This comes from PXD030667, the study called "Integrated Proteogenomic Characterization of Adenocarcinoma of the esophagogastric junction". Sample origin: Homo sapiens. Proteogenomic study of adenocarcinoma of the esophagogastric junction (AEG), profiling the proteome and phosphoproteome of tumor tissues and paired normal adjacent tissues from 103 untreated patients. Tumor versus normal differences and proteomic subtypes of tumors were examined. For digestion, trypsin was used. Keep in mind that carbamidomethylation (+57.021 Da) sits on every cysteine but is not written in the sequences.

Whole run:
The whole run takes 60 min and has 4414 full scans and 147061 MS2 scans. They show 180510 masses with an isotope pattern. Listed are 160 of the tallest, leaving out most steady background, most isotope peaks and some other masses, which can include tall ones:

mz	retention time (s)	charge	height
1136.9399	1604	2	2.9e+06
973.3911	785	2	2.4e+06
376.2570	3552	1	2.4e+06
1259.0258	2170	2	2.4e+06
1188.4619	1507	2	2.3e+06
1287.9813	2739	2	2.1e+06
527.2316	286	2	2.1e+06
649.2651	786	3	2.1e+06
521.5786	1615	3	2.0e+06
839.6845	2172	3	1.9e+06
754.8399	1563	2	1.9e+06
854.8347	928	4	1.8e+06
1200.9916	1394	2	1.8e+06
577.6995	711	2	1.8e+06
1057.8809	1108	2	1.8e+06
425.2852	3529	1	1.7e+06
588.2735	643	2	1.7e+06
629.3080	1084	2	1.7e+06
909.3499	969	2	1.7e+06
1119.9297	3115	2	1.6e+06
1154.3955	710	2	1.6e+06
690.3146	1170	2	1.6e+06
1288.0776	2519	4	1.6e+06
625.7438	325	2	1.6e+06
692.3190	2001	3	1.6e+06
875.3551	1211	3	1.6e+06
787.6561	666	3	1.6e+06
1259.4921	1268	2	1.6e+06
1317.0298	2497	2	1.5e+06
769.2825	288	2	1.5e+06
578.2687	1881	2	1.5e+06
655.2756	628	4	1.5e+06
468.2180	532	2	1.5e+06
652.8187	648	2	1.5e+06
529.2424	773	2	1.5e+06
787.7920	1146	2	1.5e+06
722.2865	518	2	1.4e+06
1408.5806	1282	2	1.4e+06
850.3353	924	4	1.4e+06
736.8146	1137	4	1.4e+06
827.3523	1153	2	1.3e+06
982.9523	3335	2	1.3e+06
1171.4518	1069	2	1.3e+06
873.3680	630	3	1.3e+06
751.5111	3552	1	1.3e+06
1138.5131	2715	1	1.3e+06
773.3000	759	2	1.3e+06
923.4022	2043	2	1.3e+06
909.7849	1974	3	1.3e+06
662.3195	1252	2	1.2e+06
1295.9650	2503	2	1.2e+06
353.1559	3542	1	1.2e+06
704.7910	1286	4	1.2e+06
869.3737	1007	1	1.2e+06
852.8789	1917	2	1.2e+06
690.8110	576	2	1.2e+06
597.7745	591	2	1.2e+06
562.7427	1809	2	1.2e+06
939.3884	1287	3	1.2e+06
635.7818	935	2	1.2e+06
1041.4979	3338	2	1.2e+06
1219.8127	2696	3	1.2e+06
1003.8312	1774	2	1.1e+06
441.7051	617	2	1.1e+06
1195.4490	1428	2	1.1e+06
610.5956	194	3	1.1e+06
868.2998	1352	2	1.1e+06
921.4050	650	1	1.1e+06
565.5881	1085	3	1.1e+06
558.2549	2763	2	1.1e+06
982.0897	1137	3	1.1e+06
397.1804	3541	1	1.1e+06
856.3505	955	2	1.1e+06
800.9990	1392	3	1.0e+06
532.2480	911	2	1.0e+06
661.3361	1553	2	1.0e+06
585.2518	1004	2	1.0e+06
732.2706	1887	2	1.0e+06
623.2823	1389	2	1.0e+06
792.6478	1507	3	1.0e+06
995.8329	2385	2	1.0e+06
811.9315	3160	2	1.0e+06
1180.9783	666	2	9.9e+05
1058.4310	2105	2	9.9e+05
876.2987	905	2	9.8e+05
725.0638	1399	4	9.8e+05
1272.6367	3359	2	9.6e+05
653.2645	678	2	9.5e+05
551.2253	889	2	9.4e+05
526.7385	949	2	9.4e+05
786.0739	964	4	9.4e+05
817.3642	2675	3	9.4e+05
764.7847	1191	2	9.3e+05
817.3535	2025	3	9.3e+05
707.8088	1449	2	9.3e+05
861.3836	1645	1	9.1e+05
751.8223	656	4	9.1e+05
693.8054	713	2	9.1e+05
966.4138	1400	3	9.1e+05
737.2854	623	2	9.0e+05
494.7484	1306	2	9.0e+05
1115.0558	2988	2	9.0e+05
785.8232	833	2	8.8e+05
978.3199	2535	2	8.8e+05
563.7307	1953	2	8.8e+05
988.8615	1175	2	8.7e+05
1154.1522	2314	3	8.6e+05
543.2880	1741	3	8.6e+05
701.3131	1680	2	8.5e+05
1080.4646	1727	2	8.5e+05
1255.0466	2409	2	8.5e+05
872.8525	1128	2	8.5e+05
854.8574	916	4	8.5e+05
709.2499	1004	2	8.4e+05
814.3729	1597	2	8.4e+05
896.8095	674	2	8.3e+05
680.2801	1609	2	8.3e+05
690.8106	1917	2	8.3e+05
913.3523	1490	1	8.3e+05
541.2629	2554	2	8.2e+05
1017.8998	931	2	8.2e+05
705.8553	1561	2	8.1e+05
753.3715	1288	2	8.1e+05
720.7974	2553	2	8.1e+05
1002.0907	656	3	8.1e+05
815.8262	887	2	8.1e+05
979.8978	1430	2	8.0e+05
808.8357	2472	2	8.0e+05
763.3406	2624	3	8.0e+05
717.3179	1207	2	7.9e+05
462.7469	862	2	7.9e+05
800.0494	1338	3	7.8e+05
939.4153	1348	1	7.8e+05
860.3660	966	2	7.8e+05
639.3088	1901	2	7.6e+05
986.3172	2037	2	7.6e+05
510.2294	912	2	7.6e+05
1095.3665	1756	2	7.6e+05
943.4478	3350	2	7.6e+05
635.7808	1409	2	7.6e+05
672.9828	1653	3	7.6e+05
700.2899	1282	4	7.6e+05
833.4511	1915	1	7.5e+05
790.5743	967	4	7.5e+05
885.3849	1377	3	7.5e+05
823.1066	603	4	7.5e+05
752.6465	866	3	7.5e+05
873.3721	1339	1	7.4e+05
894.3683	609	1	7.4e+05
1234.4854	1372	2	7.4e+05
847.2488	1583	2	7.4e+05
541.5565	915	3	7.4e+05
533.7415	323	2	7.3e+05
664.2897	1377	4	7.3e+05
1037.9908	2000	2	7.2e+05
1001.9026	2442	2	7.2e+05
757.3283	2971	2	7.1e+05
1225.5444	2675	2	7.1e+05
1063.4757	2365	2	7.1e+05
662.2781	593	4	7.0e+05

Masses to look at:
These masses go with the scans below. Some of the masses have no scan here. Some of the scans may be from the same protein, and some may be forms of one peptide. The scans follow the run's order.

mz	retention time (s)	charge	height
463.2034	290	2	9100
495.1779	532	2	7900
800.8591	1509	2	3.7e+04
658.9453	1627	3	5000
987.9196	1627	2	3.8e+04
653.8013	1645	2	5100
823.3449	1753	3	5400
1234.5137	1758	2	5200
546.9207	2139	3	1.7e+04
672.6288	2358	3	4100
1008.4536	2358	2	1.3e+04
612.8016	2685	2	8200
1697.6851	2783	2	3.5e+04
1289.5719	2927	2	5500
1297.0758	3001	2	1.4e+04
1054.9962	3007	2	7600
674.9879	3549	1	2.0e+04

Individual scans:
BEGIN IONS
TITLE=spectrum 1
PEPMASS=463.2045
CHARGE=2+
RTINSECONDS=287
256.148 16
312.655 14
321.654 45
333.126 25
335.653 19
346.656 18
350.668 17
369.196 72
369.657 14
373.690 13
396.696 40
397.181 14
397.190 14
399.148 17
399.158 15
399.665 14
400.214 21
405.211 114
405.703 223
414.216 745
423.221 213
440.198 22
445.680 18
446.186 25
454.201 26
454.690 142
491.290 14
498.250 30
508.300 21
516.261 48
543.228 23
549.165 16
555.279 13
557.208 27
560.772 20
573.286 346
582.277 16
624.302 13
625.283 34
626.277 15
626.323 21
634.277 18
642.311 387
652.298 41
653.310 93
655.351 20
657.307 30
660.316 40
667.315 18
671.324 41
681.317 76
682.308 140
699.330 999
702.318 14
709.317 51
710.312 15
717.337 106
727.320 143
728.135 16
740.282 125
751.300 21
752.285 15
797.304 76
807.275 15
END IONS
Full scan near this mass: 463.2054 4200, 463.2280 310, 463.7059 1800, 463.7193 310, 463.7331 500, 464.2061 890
Peptide call: KGS[+79.9663]GFGHR
Probability correct: 99%
Could also be: nothing close
Assigned peaks: {"321.654": "y6-H3PO4²⁺", "369.196": "y3", "399.158": "y7²⁺", "414.216": "prec-H3PO4²⁺", "454.201": "prec-H2O²⁺", "454.690": "prec-NH3²⁺", "498.250": "y4-H2O", "516.261": "y4", "557.208": "b5", "573.286": "y5", "642.311": "y6-H3PO4", "653.310": "b7-H3PO4", "699.330": "y7-H3PO4", "740.282": "y6", "797.304": "y7"}

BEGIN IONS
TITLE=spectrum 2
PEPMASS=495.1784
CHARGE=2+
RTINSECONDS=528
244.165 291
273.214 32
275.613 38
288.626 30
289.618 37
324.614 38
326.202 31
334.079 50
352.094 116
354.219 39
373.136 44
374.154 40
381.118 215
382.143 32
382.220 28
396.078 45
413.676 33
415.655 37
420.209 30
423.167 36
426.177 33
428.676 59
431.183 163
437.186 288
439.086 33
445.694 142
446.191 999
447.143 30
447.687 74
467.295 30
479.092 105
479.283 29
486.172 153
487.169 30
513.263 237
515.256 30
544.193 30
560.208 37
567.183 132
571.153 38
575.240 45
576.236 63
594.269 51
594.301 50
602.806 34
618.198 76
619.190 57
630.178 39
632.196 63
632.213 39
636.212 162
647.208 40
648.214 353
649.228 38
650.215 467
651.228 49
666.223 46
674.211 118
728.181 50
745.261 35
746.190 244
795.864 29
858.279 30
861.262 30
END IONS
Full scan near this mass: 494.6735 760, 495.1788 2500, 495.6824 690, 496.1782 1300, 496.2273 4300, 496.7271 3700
Peptide call: T[+79.9663]HPYS[+79.9663]PK
Probability correct: 65%
Could also be: T[+79.9663]HPY[+79.9663]SPK [10%]
Assigned peaks, taking the likeliest candidate: {"244.165": "y2", "324.614": "b5-H3PO4²⁺", "373.136": "b6-H3PO4²⁺", "446.191": "prec-H3PO4²⁺", "486.172": "prec-H2O²⁺", "648.214": "b5-H3PO4", "728.181": "b5-H2O", "745.261": "b6-H3PO4", "746.190": "b5"}

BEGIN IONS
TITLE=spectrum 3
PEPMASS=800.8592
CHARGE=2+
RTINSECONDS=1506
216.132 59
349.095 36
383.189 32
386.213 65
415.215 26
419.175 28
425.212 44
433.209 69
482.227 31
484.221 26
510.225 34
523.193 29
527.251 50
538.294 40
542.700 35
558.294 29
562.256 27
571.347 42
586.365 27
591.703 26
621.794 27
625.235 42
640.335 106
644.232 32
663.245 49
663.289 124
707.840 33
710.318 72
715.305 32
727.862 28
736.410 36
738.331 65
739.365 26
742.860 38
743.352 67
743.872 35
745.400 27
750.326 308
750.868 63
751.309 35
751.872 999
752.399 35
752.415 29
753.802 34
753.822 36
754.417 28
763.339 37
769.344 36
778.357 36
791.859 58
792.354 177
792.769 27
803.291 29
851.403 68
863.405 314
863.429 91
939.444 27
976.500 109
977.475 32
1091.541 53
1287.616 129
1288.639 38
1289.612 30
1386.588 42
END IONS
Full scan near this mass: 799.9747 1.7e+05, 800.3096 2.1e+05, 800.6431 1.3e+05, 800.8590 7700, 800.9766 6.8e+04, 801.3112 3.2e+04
Peptide call: SKS[+79.9663]QNILSTEEER
Probability correct: 99%
Could also be: nothing close
Assigned peaks: {"216.132": "b2", "433.209": "y3", "523.193": "int S[+79.9663]QNI", "527.251": "b5-H3PO4", "562.256": "y4", "625.235": "b5", "640.335": "b6-H3PO4", "663.289": "y5", "738.331": "b6", "750.326": "y6", "751.872": "prec-H3PO4²⁺", "791.859": "prec-H2O²⁺", "792.354": "prec-NH3²⁺", "851.403": "b7", "863.405": "y7", "976.500": "y8", "1287.616": "y11-H3PO4"}

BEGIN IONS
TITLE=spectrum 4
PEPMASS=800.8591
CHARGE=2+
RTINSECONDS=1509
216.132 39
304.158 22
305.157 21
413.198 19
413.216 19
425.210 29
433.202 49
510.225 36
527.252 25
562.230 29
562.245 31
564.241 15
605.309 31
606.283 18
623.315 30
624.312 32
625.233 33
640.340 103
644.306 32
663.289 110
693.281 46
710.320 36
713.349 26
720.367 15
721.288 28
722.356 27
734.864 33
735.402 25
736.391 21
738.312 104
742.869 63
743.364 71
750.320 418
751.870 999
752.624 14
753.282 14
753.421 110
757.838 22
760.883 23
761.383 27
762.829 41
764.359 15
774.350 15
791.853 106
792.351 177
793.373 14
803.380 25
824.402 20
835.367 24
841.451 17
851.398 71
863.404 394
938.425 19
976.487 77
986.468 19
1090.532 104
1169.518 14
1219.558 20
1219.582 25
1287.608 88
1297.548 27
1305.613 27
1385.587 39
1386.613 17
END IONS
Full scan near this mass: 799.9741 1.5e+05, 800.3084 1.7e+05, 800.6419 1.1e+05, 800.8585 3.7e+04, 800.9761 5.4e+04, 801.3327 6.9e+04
The same precursor as scan 3 and at about the same time. The peaks in common include scan 3's b5, b7, y3, y4, y5, y6, y7 and y8.
Peptide call: SKS[+79.9663]QNILSTEEER
Probability correct: 99%
Could also be: nothing close
Assigned peaks: {"216.132": "b2", "304.158": "y2", "413.216": "b4-H3PO4", "433.202": "y3", "527.252": "b5-H3PO4", "562.245": "y4", "625.233": "b5", "640.340": "b6-H3PO4", "644.306": "y11-H3PO4²⁺", "663.289": "y5", "710.320": "a6", "721.288": "b6-NH3", "738.312": "b6", "750.320": "y6", "751.870": "prec-H3PO4²⁺", "753.421": "b7-H3PO4", "791.853": "prec-H2O²⁺", "792.351": "prec-NH3²⁺", "851.398": "b7", "863.404": "y7", "938.425": "b8", "976.487": "y8", "1090.532": "y9", "1287.608": "y11-H3PO4", "1297.548": "b11", "1385.587": "y11"}

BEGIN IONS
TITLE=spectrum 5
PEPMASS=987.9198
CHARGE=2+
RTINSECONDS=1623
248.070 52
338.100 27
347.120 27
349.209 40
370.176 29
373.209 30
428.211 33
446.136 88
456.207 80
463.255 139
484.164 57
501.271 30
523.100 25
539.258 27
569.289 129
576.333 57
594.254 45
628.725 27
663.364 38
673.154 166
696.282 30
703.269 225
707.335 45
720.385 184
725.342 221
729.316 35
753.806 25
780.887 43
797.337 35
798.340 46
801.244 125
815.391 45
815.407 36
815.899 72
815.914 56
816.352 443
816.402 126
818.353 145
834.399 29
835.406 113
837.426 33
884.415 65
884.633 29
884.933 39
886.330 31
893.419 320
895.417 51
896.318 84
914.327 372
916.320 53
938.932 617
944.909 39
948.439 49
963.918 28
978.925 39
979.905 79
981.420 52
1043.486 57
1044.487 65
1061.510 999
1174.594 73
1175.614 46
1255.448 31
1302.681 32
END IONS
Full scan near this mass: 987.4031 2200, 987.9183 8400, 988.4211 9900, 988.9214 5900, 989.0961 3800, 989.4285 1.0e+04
Peptide call: SCS[+79.9663]EEKIPEDGSLNTTK
Probability correct: 98%
Could also be: nothing close
Assigned peaks: {"248.070": "b2", "349.209": "y3", "446.136": "b4-H3PO4", "463.255": "y4", "576.333": "y5", "663.364": "y6", "673.154": "b5", "703.269": "b6-H3PO4", "720.385": "y7", "780.887": "y14²⁺", "801.244": "b6", "815.407": "y15-H3PO4²⁺", "815.914": "y15-H3PO4²⁺ iso1", "816.352": "b7-H3PO4", "835.406": "y8", "886.330": "a7", "895.417": "y16-H3PO4²⁺", "896.318": "b7-H2O", "914.327": "b7", "938.932": "prec-H3PO4²⁺", "978.925": "prec-H2O²⁺", "1043.486": "y10-H2O", "1044.487": "y10-NH3", "1061.510": "y10", "1174.594": "y11", "1255.448": "b10", "1302.681": "y12"}

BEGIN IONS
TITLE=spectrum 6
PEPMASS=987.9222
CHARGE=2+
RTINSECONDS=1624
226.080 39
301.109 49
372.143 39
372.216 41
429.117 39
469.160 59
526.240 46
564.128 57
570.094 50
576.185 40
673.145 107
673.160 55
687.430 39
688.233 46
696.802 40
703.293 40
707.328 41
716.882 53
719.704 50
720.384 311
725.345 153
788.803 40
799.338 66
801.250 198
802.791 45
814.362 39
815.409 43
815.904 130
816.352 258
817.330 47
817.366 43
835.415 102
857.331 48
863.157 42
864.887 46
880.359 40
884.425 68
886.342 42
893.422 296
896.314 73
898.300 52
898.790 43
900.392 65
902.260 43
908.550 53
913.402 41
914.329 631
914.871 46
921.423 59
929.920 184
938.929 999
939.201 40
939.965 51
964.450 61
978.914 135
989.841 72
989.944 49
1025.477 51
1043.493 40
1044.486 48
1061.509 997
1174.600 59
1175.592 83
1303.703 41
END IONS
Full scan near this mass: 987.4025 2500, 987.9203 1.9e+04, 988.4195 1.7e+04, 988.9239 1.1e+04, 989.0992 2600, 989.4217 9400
The same precursor as scan 5 and at about the same time. A modification may sit on another residue here, which would move the fragments between the two sites. The peaks in common include scan 5's b5, b6, b7, y7, y8, y10 and y11.
Peptide call: S[+79.9663]CSEEKIPEDGSLNTTK
Probability correct: 75%
Could also be: SCS[+79.9663]EEKIPEDGSLNTTK [15%]
Assigned peaks, taking the likeliest candidate: {"673.160": "b5", "720.384": "y7", "801.250": "b6", "815.409": "y15-H2O²⁺", "815.904": "y15-NH3²⁺", "816.352": "b7-H3PO4", "835.415": "y8", "886.342": "a7", "896.314": "b7-H2O", "913.402": "b8-H3PO4", "914.329": "b7", "914.871": "b16²⁺", "938.929": "prec-H3PO4²⁺", "964.450": "y9", "978.914": "prec-H2O²⁺", "1043.493": "y10-H2O", "1044.486": "y10-NH3", "1061.509": "y10", "1174.600": "y11"}

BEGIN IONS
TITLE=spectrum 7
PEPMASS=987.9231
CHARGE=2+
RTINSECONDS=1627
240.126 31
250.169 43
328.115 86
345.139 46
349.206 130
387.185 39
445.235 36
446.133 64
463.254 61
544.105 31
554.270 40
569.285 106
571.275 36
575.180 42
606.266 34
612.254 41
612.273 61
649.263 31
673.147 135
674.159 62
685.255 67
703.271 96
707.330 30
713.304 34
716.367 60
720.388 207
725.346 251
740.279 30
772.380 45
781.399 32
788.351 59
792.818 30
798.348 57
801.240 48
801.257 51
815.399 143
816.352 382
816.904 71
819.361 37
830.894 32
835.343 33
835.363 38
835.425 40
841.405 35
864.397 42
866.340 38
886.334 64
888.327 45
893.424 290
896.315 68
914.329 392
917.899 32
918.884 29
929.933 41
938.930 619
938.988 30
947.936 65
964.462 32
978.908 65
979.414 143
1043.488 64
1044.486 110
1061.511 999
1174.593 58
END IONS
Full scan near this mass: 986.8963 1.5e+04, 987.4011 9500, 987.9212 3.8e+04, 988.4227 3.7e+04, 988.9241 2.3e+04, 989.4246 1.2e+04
The same precursor as scan 5 and at about the same time. Shared peaks include that scan's b6, b7, y3, y4, y7, y8, y10 and y11.
Peptide call: SCS[+79.9663]EEKIPEDGSLNTTK
Probability correct: 90%
Could also be: S[+79.9663]CSEEKIPEDGSLNTTK [5%]
Assigned peaks, taking the likeliest candidate: {"349.206": "y3", "387.185": "int EEK", "445.235": "y4-H2O", "446.133": "b4-H3PO4", "463.254": "y4", "544.105": "b4", "575.180": "b5-H3PO4", "673.147": "b5", "703.271": "b6-H3PO4", "716.367": "y13²⁺", "720.388": "y7", "772.380": "y14-NH3²⁺", "801.257": "b6", "815.399": "y15-H3PO4²⁺", "816.352": "b7-H3PO4", "835.425": "y8", "864.397": "y15²⁺", "886.334": "a7", "896.315": "b7-H2O", "914.329": "b7", "938.930": "prec-H3PO4²⁺", "964.462": "y9", "978.908": "prec-H2O²⁺", "979.414": "prec-NH3²⁺", "1043.488": "y10-H2O", "1044.486": "y10-NH3", "1061.511": "y10", "1174.593": "y11"}

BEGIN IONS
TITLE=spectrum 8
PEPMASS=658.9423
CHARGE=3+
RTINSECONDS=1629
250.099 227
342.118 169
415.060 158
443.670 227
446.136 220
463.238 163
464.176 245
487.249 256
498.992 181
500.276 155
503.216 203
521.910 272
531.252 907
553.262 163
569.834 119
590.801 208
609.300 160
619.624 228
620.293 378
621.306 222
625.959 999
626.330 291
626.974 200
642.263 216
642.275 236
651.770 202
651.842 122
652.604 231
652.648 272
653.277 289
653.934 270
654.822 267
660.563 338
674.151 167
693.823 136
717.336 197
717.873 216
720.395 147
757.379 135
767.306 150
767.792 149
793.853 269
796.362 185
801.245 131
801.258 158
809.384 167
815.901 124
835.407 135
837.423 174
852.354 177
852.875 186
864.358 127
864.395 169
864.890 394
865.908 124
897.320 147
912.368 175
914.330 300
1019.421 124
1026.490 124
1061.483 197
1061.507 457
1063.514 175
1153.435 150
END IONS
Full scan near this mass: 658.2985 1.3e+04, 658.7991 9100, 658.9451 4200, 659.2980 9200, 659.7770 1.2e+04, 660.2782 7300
Same neutral mass as scan 5, at another charge and at about the same time. The peaks in common include scan 5's b6, b7, y7, y8 and y10.
Peptide call: SCS[+79.9663]EEKIPEDGSLNTTK
Probability correct: 55%
Could also be: S[+79.9663]CSEEKIPEDGSLNTTK [40%]
Assigned peaks, taking the likeliest candidate: {"415.060": "b3", "446.136": "b4-H3PO4", "531.252": "y10²⁺", "651.842": "y12²⁺", "653.277": "prec-NH3³⁺", "720.395": "y7", "801.245": "b6", "835.407": "y8", "864.358": "b15²⁺", "864.395": "y15²⁺", "897.320": "b7-NH3", "914.330": "b7", "1061.507": "y10"}

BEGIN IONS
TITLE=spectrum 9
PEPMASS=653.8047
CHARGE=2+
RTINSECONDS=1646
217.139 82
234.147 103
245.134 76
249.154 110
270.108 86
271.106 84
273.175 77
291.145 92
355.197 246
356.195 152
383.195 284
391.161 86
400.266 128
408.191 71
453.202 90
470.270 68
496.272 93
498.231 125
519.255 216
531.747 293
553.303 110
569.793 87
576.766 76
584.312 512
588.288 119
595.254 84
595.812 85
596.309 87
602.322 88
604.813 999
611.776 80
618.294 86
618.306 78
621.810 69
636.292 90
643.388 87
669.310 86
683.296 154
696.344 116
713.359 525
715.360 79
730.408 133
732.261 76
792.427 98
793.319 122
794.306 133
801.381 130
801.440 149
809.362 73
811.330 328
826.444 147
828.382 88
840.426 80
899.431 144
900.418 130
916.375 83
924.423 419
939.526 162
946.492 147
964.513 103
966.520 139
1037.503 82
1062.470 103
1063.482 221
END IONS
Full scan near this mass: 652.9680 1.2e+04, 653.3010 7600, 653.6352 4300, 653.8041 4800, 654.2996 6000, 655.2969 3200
Peptide call: MIYASS[+79.9663]KDAIK
Probability correct: 80%
Could also be: MIYAS[+79.9663]SKDAIK [20%]
Assigned peaks, taking the likeliest candidate: {"217.139": "a2", "245.134": "b2", "408.191": "b3", "531.747": "y9²⁺", "588.288": "y10²⁺", "604.813": "prec-H3PO4²⁺", "643.388": "y6-H3PO4", "730.408": "y7-H3PO4", "801.440": "y8-H3PO4", "828.382": "y7", "899.431": "y8", "964.513": "y9-H3PO4", "1062.470": "y9"}

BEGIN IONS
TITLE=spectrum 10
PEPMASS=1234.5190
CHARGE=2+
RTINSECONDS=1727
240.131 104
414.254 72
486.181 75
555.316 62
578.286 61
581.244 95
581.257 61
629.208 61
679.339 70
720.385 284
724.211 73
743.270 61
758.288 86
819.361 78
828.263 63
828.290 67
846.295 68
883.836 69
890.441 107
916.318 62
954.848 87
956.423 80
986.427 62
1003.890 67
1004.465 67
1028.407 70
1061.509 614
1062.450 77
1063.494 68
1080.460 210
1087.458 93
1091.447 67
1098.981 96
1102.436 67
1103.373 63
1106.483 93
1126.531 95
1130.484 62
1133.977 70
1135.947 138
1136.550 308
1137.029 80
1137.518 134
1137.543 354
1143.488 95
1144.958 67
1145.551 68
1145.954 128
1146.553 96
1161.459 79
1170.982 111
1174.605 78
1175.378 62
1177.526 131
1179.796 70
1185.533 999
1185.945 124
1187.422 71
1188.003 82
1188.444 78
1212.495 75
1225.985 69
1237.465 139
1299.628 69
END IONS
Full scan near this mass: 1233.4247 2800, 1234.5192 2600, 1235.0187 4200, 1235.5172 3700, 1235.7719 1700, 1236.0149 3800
Peptide call: LSGRS[+79.9663]CS[+79.9663]EEKIPEDGSLNTTK
Probability correct: 40%
Could also be: LS[+79.9663]GRSCS[+79.9663]EEKIPEDGSLNTTK [30%]; LS[+79.9663]GRS[+79.9663]CSEEKIPEDGSLNTTK [15%]
Assigned peaks, taking the likeliest candidate: {"240.131": "b3-H2O", "414.254": "b4", "486.181": "int PEDGS", "581.244": "b5", "720.385": "y7", "1061.509": "y10", "1102.436": "b19-NH3²⁺", "1161.459": "b20²⁺", "1174.605": "y11", "1185.533": "prec-H3PO4²⁺"}

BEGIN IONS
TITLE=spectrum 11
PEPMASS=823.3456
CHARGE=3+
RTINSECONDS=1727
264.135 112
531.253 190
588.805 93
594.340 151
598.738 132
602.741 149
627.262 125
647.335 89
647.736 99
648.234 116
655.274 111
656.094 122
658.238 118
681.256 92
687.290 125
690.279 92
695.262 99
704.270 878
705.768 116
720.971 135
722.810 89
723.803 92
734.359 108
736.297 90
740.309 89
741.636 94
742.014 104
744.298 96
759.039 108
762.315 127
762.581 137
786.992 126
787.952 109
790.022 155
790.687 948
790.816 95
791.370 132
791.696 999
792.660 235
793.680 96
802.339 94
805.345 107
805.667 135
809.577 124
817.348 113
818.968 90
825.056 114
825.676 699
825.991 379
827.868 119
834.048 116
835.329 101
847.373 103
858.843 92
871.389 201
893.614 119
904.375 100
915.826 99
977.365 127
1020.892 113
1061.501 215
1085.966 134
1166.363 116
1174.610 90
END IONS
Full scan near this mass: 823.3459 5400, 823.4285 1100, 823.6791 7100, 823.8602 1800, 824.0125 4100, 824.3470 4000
Peptide call: LS[+79.9663]GRS[+79.9663]CSEEKIPEDGSLNTTK
Probability correct: 20%
Could also be: LS[+79.9663]GRSCS[+79.9663]EEKIPEDGSLNTTK [20%]; LSGRS[+79.9663]CS[+79.9663]EEKIPEDGSLNTTK [15%]
Assigned peaks, taking the likeliest candidate: {"531.253": "y10²⁺", "598.738": "b10-H3PO4²⁺", "647.736": "b10²⁺", "648.234": "b10²⁺ iso1", "655.274": "b11-H3PO4²⁺", "695.262": "b11-H2O²⁺", "704.270": "b11²⁺", "744.298": "b12-NH3²⁺", "790.687": "prec-H3PO4³⁺", "817.348": "prec-H2O³⁺", "1061.501": "y10", "1085.966": "y19-NH3²⁺", "1166.363": "b9", "1174.610": "y11"}

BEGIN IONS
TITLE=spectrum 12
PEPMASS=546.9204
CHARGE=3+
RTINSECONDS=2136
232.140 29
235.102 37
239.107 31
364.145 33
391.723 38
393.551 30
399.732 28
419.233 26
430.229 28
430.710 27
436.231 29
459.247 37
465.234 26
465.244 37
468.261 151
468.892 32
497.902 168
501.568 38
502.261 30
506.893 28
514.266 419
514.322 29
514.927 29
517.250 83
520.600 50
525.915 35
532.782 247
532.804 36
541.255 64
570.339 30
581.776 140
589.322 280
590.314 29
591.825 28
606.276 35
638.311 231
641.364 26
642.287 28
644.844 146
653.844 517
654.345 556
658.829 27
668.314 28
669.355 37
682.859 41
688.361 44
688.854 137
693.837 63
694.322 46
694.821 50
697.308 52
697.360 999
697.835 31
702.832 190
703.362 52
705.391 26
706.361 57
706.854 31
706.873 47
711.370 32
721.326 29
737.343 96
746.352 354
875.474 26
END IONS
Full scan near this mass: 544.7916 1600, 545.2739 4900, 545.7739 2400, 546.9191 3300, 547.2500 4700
Peptide call: FSELEHLDRLS[+79.9663]GR
Probability correct: 99%
Could also be: nothing close
Assigned peaks: {"232.140": "y2", "364.145": "b3", "399.732": "y7-H3PO4²⁺", "468.261": "y8-H3PO4²⁺", "468.892": "y11³⁺", "497.902": "y12³⁺", "514.266": "prec-H3PO4³⁺", "517.250": "y8²⁺", "532.782": "y9-H3PO4²⁺", "541.255": "prec-NH3³⁺", "570.339": "y5-H3PO4", "581.776": "y9²⁺", "589.322": "y10-H3PO4²⁺", "606.276": "b5", "638.311": "y10²⁺", "653.844": "y11-H3PO4²⁺", "654.345": "y11-H3PO4²⁺ iso1", "668.314": "y5", "693.837": "y11-H2O²⁺", "694.322": "y11-NH3²⁺", "694.821": "y11-NH3²⁺ iso1", "697.360": "y12-H3PO4²⁺", "702.832": "y11²⁺", "737.343": "y12-H2O²⁺", "746.352": "y12²⁺"}

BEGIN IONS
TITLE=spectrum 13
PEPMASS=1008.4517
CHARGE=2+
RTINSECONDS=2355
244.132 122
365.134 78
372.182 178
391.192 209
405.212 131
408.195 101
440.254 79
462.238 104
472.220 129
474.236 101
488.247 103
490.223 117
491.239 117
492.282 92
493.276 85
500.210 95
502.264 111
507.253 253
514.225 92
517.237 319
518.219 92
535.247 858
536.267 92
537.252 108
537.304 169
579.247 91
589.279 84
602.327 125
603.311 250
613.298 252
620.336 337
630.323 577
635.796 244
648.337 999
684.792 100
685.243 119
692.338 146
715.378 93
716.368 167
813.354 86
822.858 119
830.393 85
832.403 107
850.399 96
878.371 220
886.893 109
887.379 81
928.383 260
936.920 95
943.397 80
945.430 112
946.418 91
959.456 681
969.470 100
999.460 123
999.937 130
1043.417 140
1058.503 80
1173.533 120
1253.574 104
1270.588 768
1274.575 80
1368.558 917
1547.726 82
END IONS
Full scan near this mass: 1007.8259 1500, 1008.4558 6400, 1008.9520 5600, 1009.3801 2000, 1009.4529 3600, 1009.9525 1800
Peptide call: GSVQYLPDLDDKNS[+79.9663]QEK
Probability correct: 99%
Could also be: nothing close
Assigned peaks: {"244.132": "b3", "372.182": "b4", "405.212": "int QYL", "502.264": "int QYLP", "517.237": "b5-H2O", "518.219": "b5-NH3", "535.247": "b5", "630.323": "b6-H2O", "635.796": "y11-H3PO4²⁺", "648.337": "b6", "684.792": "y11²⁺", "685.243": "y5", "692.338": "y12-H3PO4²⁺", "715.378": "y6-H3PO4", "813.354": "y6", "822.858": "y13²⁺", "830.393": "y7-H3PO4", "878.371": "y14-NH3²⁺", "886.893": "y14²⁺", "928.383": "y7", "945.430": "y8-H3PO4", "959.456": "prec-H3PO4²⁺", "999.460": "prec-H2O²⁺", "999.937": "prec-NH3²⁺", "1043.417": "y8", "1058.503": "y9-H3PO4", "1173.533": "y10-H3PO4", "1270.588": "y11-H3PO4", "1368.558": "y11"}

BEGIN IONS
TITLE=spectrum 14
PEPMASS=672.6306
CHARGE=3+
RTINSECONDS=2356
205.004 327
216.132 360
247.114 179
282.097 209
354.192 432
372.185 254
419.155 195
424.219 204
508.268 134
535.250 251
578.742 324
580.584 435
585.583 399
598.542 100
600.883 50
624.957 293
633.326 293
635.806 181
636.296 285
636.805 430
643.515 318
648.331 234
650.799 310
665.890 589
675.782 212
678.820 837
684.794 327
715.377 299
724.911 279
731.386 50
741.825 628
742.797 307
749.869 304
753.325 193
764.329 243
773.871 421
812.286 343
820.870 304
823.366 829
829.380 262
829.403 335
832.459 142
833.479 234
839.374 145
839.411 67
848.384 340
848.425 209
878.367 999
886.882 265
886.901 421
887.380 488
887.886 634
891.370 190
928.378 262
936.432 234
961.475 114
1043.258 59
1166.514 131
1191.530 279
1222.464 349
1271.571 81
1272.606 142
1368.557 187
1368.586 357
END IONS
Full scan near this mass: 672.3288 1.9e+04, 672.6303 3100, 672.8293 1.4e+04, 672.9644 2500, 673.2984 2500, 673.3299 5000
The same neutral mass as scan 13, at another charge and at about the same time. The peaks in common include scan 13's b4, b5, b6, y7, y11, y11²⁺ and y14²⁺.
Peptide call: GSVQYLPDLDDKNS[+79.9663]QEK
Probability correct: 99%
Could also be: nothing close
Assigned peaks: {"216.132": "a3", "372.185": "b4", "535.250": "b5", "578.742": "y9²⁺", "635.806": "y11-H3PO4²⁺", "648.331": "b6", "675.782": "y11-H2O²⁺", "684.794": "y11²⁺", "715.377": "y6-H3PO4", "773.871": "y13-H3PO4²⁺", "878.367": "y14-NH3²⁺", "886.882": "y14²⁺", "887.380": "y14²⁺ iso1", "887.886": "y14²⁺ iso2", "928.378": "y7", "936.432": "y15²⁺", "1368.557": "y11"}

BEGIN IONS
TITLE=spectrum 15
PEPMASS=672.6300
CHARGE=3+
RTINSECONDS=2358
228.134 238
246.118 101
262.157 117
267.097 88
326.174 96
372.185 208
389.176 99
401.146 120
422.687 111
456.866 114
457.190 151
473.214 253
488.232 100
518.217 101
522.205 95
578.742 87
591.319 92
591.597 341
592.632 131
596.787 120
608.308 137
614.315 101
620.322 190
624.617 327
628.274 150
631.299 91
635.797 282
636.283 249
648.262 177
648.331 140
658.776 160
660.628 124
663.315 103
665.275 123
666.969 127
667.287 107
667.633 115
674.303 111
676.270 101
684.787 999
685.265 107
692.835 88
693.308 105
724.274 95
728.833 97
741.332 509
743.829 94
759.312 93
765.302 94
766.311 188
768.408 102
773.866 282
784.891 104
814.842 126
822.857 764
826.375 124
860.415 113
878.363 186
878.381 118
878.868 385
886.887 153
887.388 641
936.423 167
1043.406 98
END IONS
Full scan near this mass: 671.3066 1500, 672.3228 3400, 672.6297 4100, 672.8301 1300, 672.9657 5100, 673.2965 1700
Same precursor as scan 14 and at about the same time. The peaks in common include scan 14's b4, b6, y9²⁺, y11²⁺, y14²⁺ and y15²⁺.
Peptide call: GSVQYLPDLDDKNS[+79.9663]QEK
Probability correct: 99%
Could also be: nothing close
Assigned peaks: {"228.134": "int VQ", "372.185": "b4", "473.214": "y8-H3PO4²⁺", "518.217": "b5-NH3", "522.205": "y8²⁺", "578.742": "y9²⁺", "591.597": "y14³⁺", "624.617": "y15³⁺", "631.299": "b6-NH3", "635.797": "y11-H3PO4²⁺", "648.331": "b6", "666.969": "prec-NH3³⁺", "676.270": "y11-NH3²⁺", "684.787": "y11²⁺", "685.265": "y5", "741.332": "y12²⁺", "773.866": "y13-H3PO4²⁺", "822.857": "y13²⁺", "860.415": "b8", "878.381": "y14-NH3²⁺", "886.887": "y14²⁺", "936.423": "y15²⁺", "1043.406": "y8"}

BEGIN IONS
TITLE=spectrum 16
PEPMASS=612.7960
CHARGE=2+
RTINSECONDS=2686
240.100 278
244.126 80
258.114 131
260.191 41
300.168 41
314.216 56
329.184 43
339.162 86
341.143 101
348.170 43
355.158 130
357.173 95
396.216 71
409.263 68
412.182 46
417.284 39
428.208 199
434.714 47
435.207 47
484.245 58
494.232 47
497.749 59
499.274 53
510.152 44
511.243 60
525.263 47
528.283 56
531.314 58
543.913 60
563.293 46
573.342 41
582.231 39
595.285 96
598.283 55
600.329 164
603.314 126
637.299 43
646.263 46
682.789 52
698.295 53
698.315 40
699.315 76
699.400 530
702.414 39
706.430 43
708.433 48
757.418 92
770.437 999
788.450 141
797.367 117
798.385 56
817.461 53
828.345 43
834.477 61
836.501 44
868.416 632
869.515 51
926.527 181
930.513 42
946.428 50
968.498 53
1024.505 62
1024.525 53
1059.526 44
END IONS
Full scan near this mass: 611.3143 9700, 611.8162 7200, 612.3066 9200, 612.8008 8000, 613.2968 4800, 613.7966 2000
Peptide call: [+42.0106]-ASGVAVS[+79.9663]DGVIK
Probability correct: 99%
Could also be: nothing close
Assigned peaks: {"240.100": "b3-H2O", "339.162": "b4-H2O", "341.143": "y6-NH3²⁺", "357.173": "b4", "428.208": "b5", "434.714": "y8²⁺", "484.245": "y9²⁺", "531.314": "y5", "600.329": "y6-H3PO4", "698.315": "y6", "699.400": "y7-H3PO4", "770.437": "y8-H3PO4", "797.367": "y7", "868.416": "y8", "869.515": "y9-H3PO4", "926.527": "y10-H3PO4", "1024.505": "y10"}

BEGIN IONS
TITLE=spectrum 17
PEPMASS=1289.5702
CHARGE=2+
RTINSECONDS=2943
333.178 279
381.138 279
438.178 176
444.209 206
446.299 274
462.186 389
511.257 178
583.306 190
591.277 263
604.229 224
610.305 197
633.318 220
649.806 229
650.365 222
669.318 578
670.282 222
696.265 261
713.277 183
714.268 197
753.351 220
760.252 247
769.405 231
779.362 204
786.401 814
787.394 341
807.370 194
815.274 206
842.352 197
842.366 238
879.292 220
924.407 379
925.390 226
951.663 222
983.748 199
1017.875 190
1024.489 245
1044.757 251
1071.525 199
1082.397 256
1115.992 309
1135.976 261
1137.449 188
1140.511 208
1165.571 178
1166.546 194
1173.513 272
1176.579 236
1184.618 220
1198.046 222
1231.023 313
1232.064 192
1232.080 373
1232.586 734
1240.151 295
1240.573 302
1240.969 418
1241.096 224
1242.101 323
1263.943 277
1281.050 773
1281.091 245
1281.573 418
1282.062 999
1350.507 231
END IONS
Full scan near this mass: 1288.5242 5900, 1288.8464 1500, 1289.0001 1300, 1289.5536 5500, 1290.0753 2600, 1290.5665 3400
Peptide call: QGGASQSDKT[+79.9663]PEELFHPLGADSQV
Probability correct: 90%
Could also be: nothing close
Assigned peaks: {"333.178": "y3", "713.277": "b8-H2O", "714.268": "b8-NH3", "779.362": "b15-H3PO4²⁺", "786.401": "y8", "842.366": "b9-NH3", "1137.449": "b11", "1176.579": "y23-H3PO4²⁺", "1231.023": "b23²⁺", "1240.573": "prec-H3PO4²⁺", "1281.050": "prec-NH3²⁺"}

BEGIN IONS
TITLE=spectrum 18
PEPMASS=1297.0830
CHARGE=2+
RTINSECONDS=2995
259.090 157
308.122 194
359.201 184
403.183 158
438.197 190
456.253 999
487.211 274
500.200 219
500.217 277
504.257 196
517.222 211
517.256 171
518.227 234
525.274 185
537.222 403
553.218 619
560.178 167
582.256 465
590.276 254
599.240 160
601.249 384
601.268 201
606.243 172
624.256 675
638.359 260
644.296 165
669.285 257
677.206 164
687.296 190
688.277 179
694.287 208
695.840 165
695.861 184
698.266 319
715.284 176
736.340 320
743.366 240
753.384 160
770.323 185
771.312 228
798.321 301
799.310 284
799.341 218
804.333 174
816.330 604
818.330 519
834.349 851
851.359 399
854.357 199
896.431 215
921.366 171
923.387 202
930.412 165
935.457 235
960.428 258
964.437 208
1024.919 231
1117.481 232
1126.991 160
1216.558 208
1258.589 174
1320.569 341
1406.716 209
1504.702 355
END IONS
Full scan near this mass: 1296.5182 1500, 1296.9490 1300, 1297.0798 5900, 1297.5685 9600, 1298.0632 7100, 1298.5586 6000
Peptide call: EATNTTSEPSAPSQDLLDLS[+79.9663]PSPR
Probability correct: 90%
Could also be: nothing close
Assigned peaks: {"359.201": "y3", "456.253": "y4", "500.200": "b5-NH3", "517.222": "b5", "525.274": "y5-H3PO4", "601.249": "b6-NH3", "638.359": "y6-H3PO4", "687.296": "b7-H2O", "688.277": "b7-NH3", "736.340": "y6", "753.384": "y7-H3PO4", "816.330": "b8-H2O", "834.349": "b8", "851.359": "y7", "964.437": "y8", "1406.716": "y13-H3PO4", "1504.702": "y13"}

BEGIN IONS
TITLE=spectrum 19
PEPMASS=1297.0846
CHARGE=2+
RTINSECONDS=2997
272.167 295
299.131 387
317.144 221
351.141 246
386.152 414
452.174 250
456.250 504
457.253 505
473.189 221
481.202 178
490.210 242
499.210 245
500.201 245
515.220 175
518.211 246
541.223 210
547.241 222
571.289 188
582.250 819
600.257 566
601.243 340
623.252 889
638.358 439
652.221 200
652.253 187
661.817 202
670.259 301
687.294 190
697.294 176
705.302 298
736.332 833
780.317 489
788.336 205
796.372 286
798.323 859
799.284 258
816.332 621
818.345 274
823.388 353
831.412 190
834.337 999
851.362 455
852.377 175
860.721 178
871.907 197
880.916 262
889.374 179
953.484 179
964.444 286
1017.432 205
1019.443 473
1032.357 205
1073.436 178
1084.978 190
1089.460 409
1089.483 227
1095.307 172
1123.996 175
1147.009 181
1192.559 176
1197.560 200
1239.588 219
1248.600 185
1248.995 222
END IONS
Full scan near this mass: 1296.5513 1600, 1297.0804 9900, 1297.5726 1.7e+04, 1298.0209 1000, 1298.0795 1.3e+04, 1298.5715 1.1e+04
The same precursor as scan 18 and at about the same time. Shared peaks include scan 18's b8, y4, y6, y7 and y8.
Peptide call: EATNTTSEPSAPSQDLLDLS[+79.9663]PSPR
Probability correct: 75%
Could also be: EATNTTSEPSAPSQDLLDLSPS[+79.9663]PR [15%]
Assigned peaks, taking the likeliest candidate: {"272.167": "y2", "299.131": "int TNT-H2O", "317.144": "int TNT", "456.250": "y4", "499.210": "b5-H2O", "500.201": "b5-NH3", "600.257": "b6-H2O", "601.243": "b6-NH3", "623.252": "y5", "638.358": "y6-H3PO4", "687.294": "b7-H2O", "705.302": "b7", "736.332": "y6", "816.332": "b8-H2O", "823.388": "y15-NH3²⁺", "831.412": "y16-H3PO4²⁺", "834.337": "b8", "851.362": "y7", "871.907": "y16-NH3²⁺", "964.444": "y8", "1089.460": "b11", "1089.483": "y20²⁺", "1192.559": "y10"}

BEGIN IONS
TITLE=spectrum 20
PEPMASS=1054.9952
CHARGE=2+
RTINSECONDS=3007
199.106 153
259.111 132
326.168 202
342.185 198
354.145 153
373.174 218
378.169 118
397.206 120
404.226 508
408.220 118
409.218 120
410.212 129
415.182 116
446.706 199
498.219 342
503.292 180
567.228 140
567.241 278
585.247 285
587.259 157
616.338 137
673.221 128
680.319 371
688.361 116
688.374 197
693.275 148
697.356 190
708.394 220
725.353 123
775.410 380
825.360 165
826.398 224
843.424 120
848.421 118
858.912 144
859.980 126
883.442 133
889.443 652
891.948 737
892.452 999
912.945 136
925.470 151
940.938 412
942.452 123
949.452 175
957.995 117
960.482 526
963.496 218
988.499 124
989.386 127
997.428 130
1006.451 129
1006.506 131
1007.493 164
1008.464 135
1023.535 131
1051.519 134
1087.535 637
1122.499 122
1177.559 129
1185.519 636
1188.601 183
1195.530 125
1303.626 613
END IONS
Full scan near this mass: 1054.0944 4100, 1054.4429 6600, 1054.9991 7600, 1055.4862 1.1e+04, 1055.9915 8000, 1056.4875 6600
Peptide call: LDPTLS[+79.9663]VDDLANSGQVGTAR
Probability correct: 75%
Could also be: LDPT[+79.9663]LSVDDLANSGQVGTAR [25%]
Assigned peaks, taking the likeliest candidate: {"326.168": "b3", "404.226": "y4", "415.182": "int DDLA", "503.292": "y5", "688.374": "y7", "708.394": "b7-H3PO4", "775.410": "y8", "843.424": "y17-H3PO4²⁺", "889.443": "y9", "891.948": "y18-H3PO4²⁺", "892.452": "y18-H3PO4²⁺ iso1", "940.938": "y18²⁺", "949.452": "y19-H3PO4²⁺", "960.482": "y10", "1051.519": "b10-H3PO4", "1188.601": "y12", "1303.626": "y13"}

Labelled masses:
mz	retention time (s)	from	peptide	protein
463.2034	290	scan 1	KGS[+79.9663]GFGHR	GJB1
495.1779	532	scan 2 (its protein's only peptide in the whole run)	T[+79.9663]HPYS[+79.9663]PK (uncertain)	USF1 (or a close relative), if the peptide is right (rests on one peptide)
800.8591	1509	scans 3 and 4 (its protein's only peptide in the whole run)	SKS[+79.9663]QNILSTEEER	SLC18B1 (rests on one peptide)
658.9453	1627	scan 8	SCS[+79.9663]EEKIPEDGSLNTTK (site uncertain)	TGFBR2
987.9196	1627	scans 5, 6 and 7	SCS[+79.9663]EEKIPEDGSLNTTK	TGFBR2
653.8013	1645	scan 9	MIYASS[+79.9663]KDAIK (site uncertain)	CFL1 (or a close relative)
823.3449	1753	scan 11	LS[+79.9663]GRS[+79.9663]CSEEKIPEDGSLNTTK (only a guess)	TGFBR2, if the peptide is right
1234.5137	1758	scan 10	LSGRS[+79.9663]CS[+79.9663]EEKIPEDGSLNTTK (site uncertain)	TGFBR2
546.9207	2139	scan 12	FSELEHLDRLS[+79.9663]GR	TGFBR2
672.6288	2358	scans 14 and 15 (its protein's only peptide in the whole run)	GSVQYLPDLDDKNS[+79.9663]QEK	FETUB (rests on one peptide)
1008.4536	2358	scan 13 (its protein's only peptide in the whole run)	GSVQYLPDLDDKNS[+79.9663]QEK	FETUB (rests on one peptide)
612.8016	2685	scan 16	[+42.0106]-ASGVAVS[+79.9663]DGVIK	CFL1
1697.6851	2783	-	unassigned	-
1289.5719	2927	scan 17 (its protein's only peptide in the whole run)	QGGASQSDKT[+79.9663]PEELFHPLGADSQV	SLC2A1 (rests on one peptide)
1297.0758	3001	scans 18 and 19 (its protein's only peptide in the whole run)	EATNTTSEPSAPSQDLLDLS[+79.9663]PSPR	TOM1L1 (rests on one peptide)
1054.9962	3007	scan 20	LDPTLS[+79.9663]VDDLANSGQVGTAR (site uncertain)	TGFBR2
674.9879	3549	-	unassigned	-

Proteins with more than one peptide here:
- Scans 5, 6, 7, 8, 10, 12 and 20: 4 peptides of TGF-beta receptor type-2 (TGFBR2, P37173). These scans cover residues 404-423 and 538-567 of its 567 residues. Scan 11 may belong here too.
- Scans 9 and 16: 2 peptides of Cofilin-1 (CFL1, P23528). These scans cover residues 2-13 and 115-125 of its 166 residues. 1 of the peptides could also come from a close relative.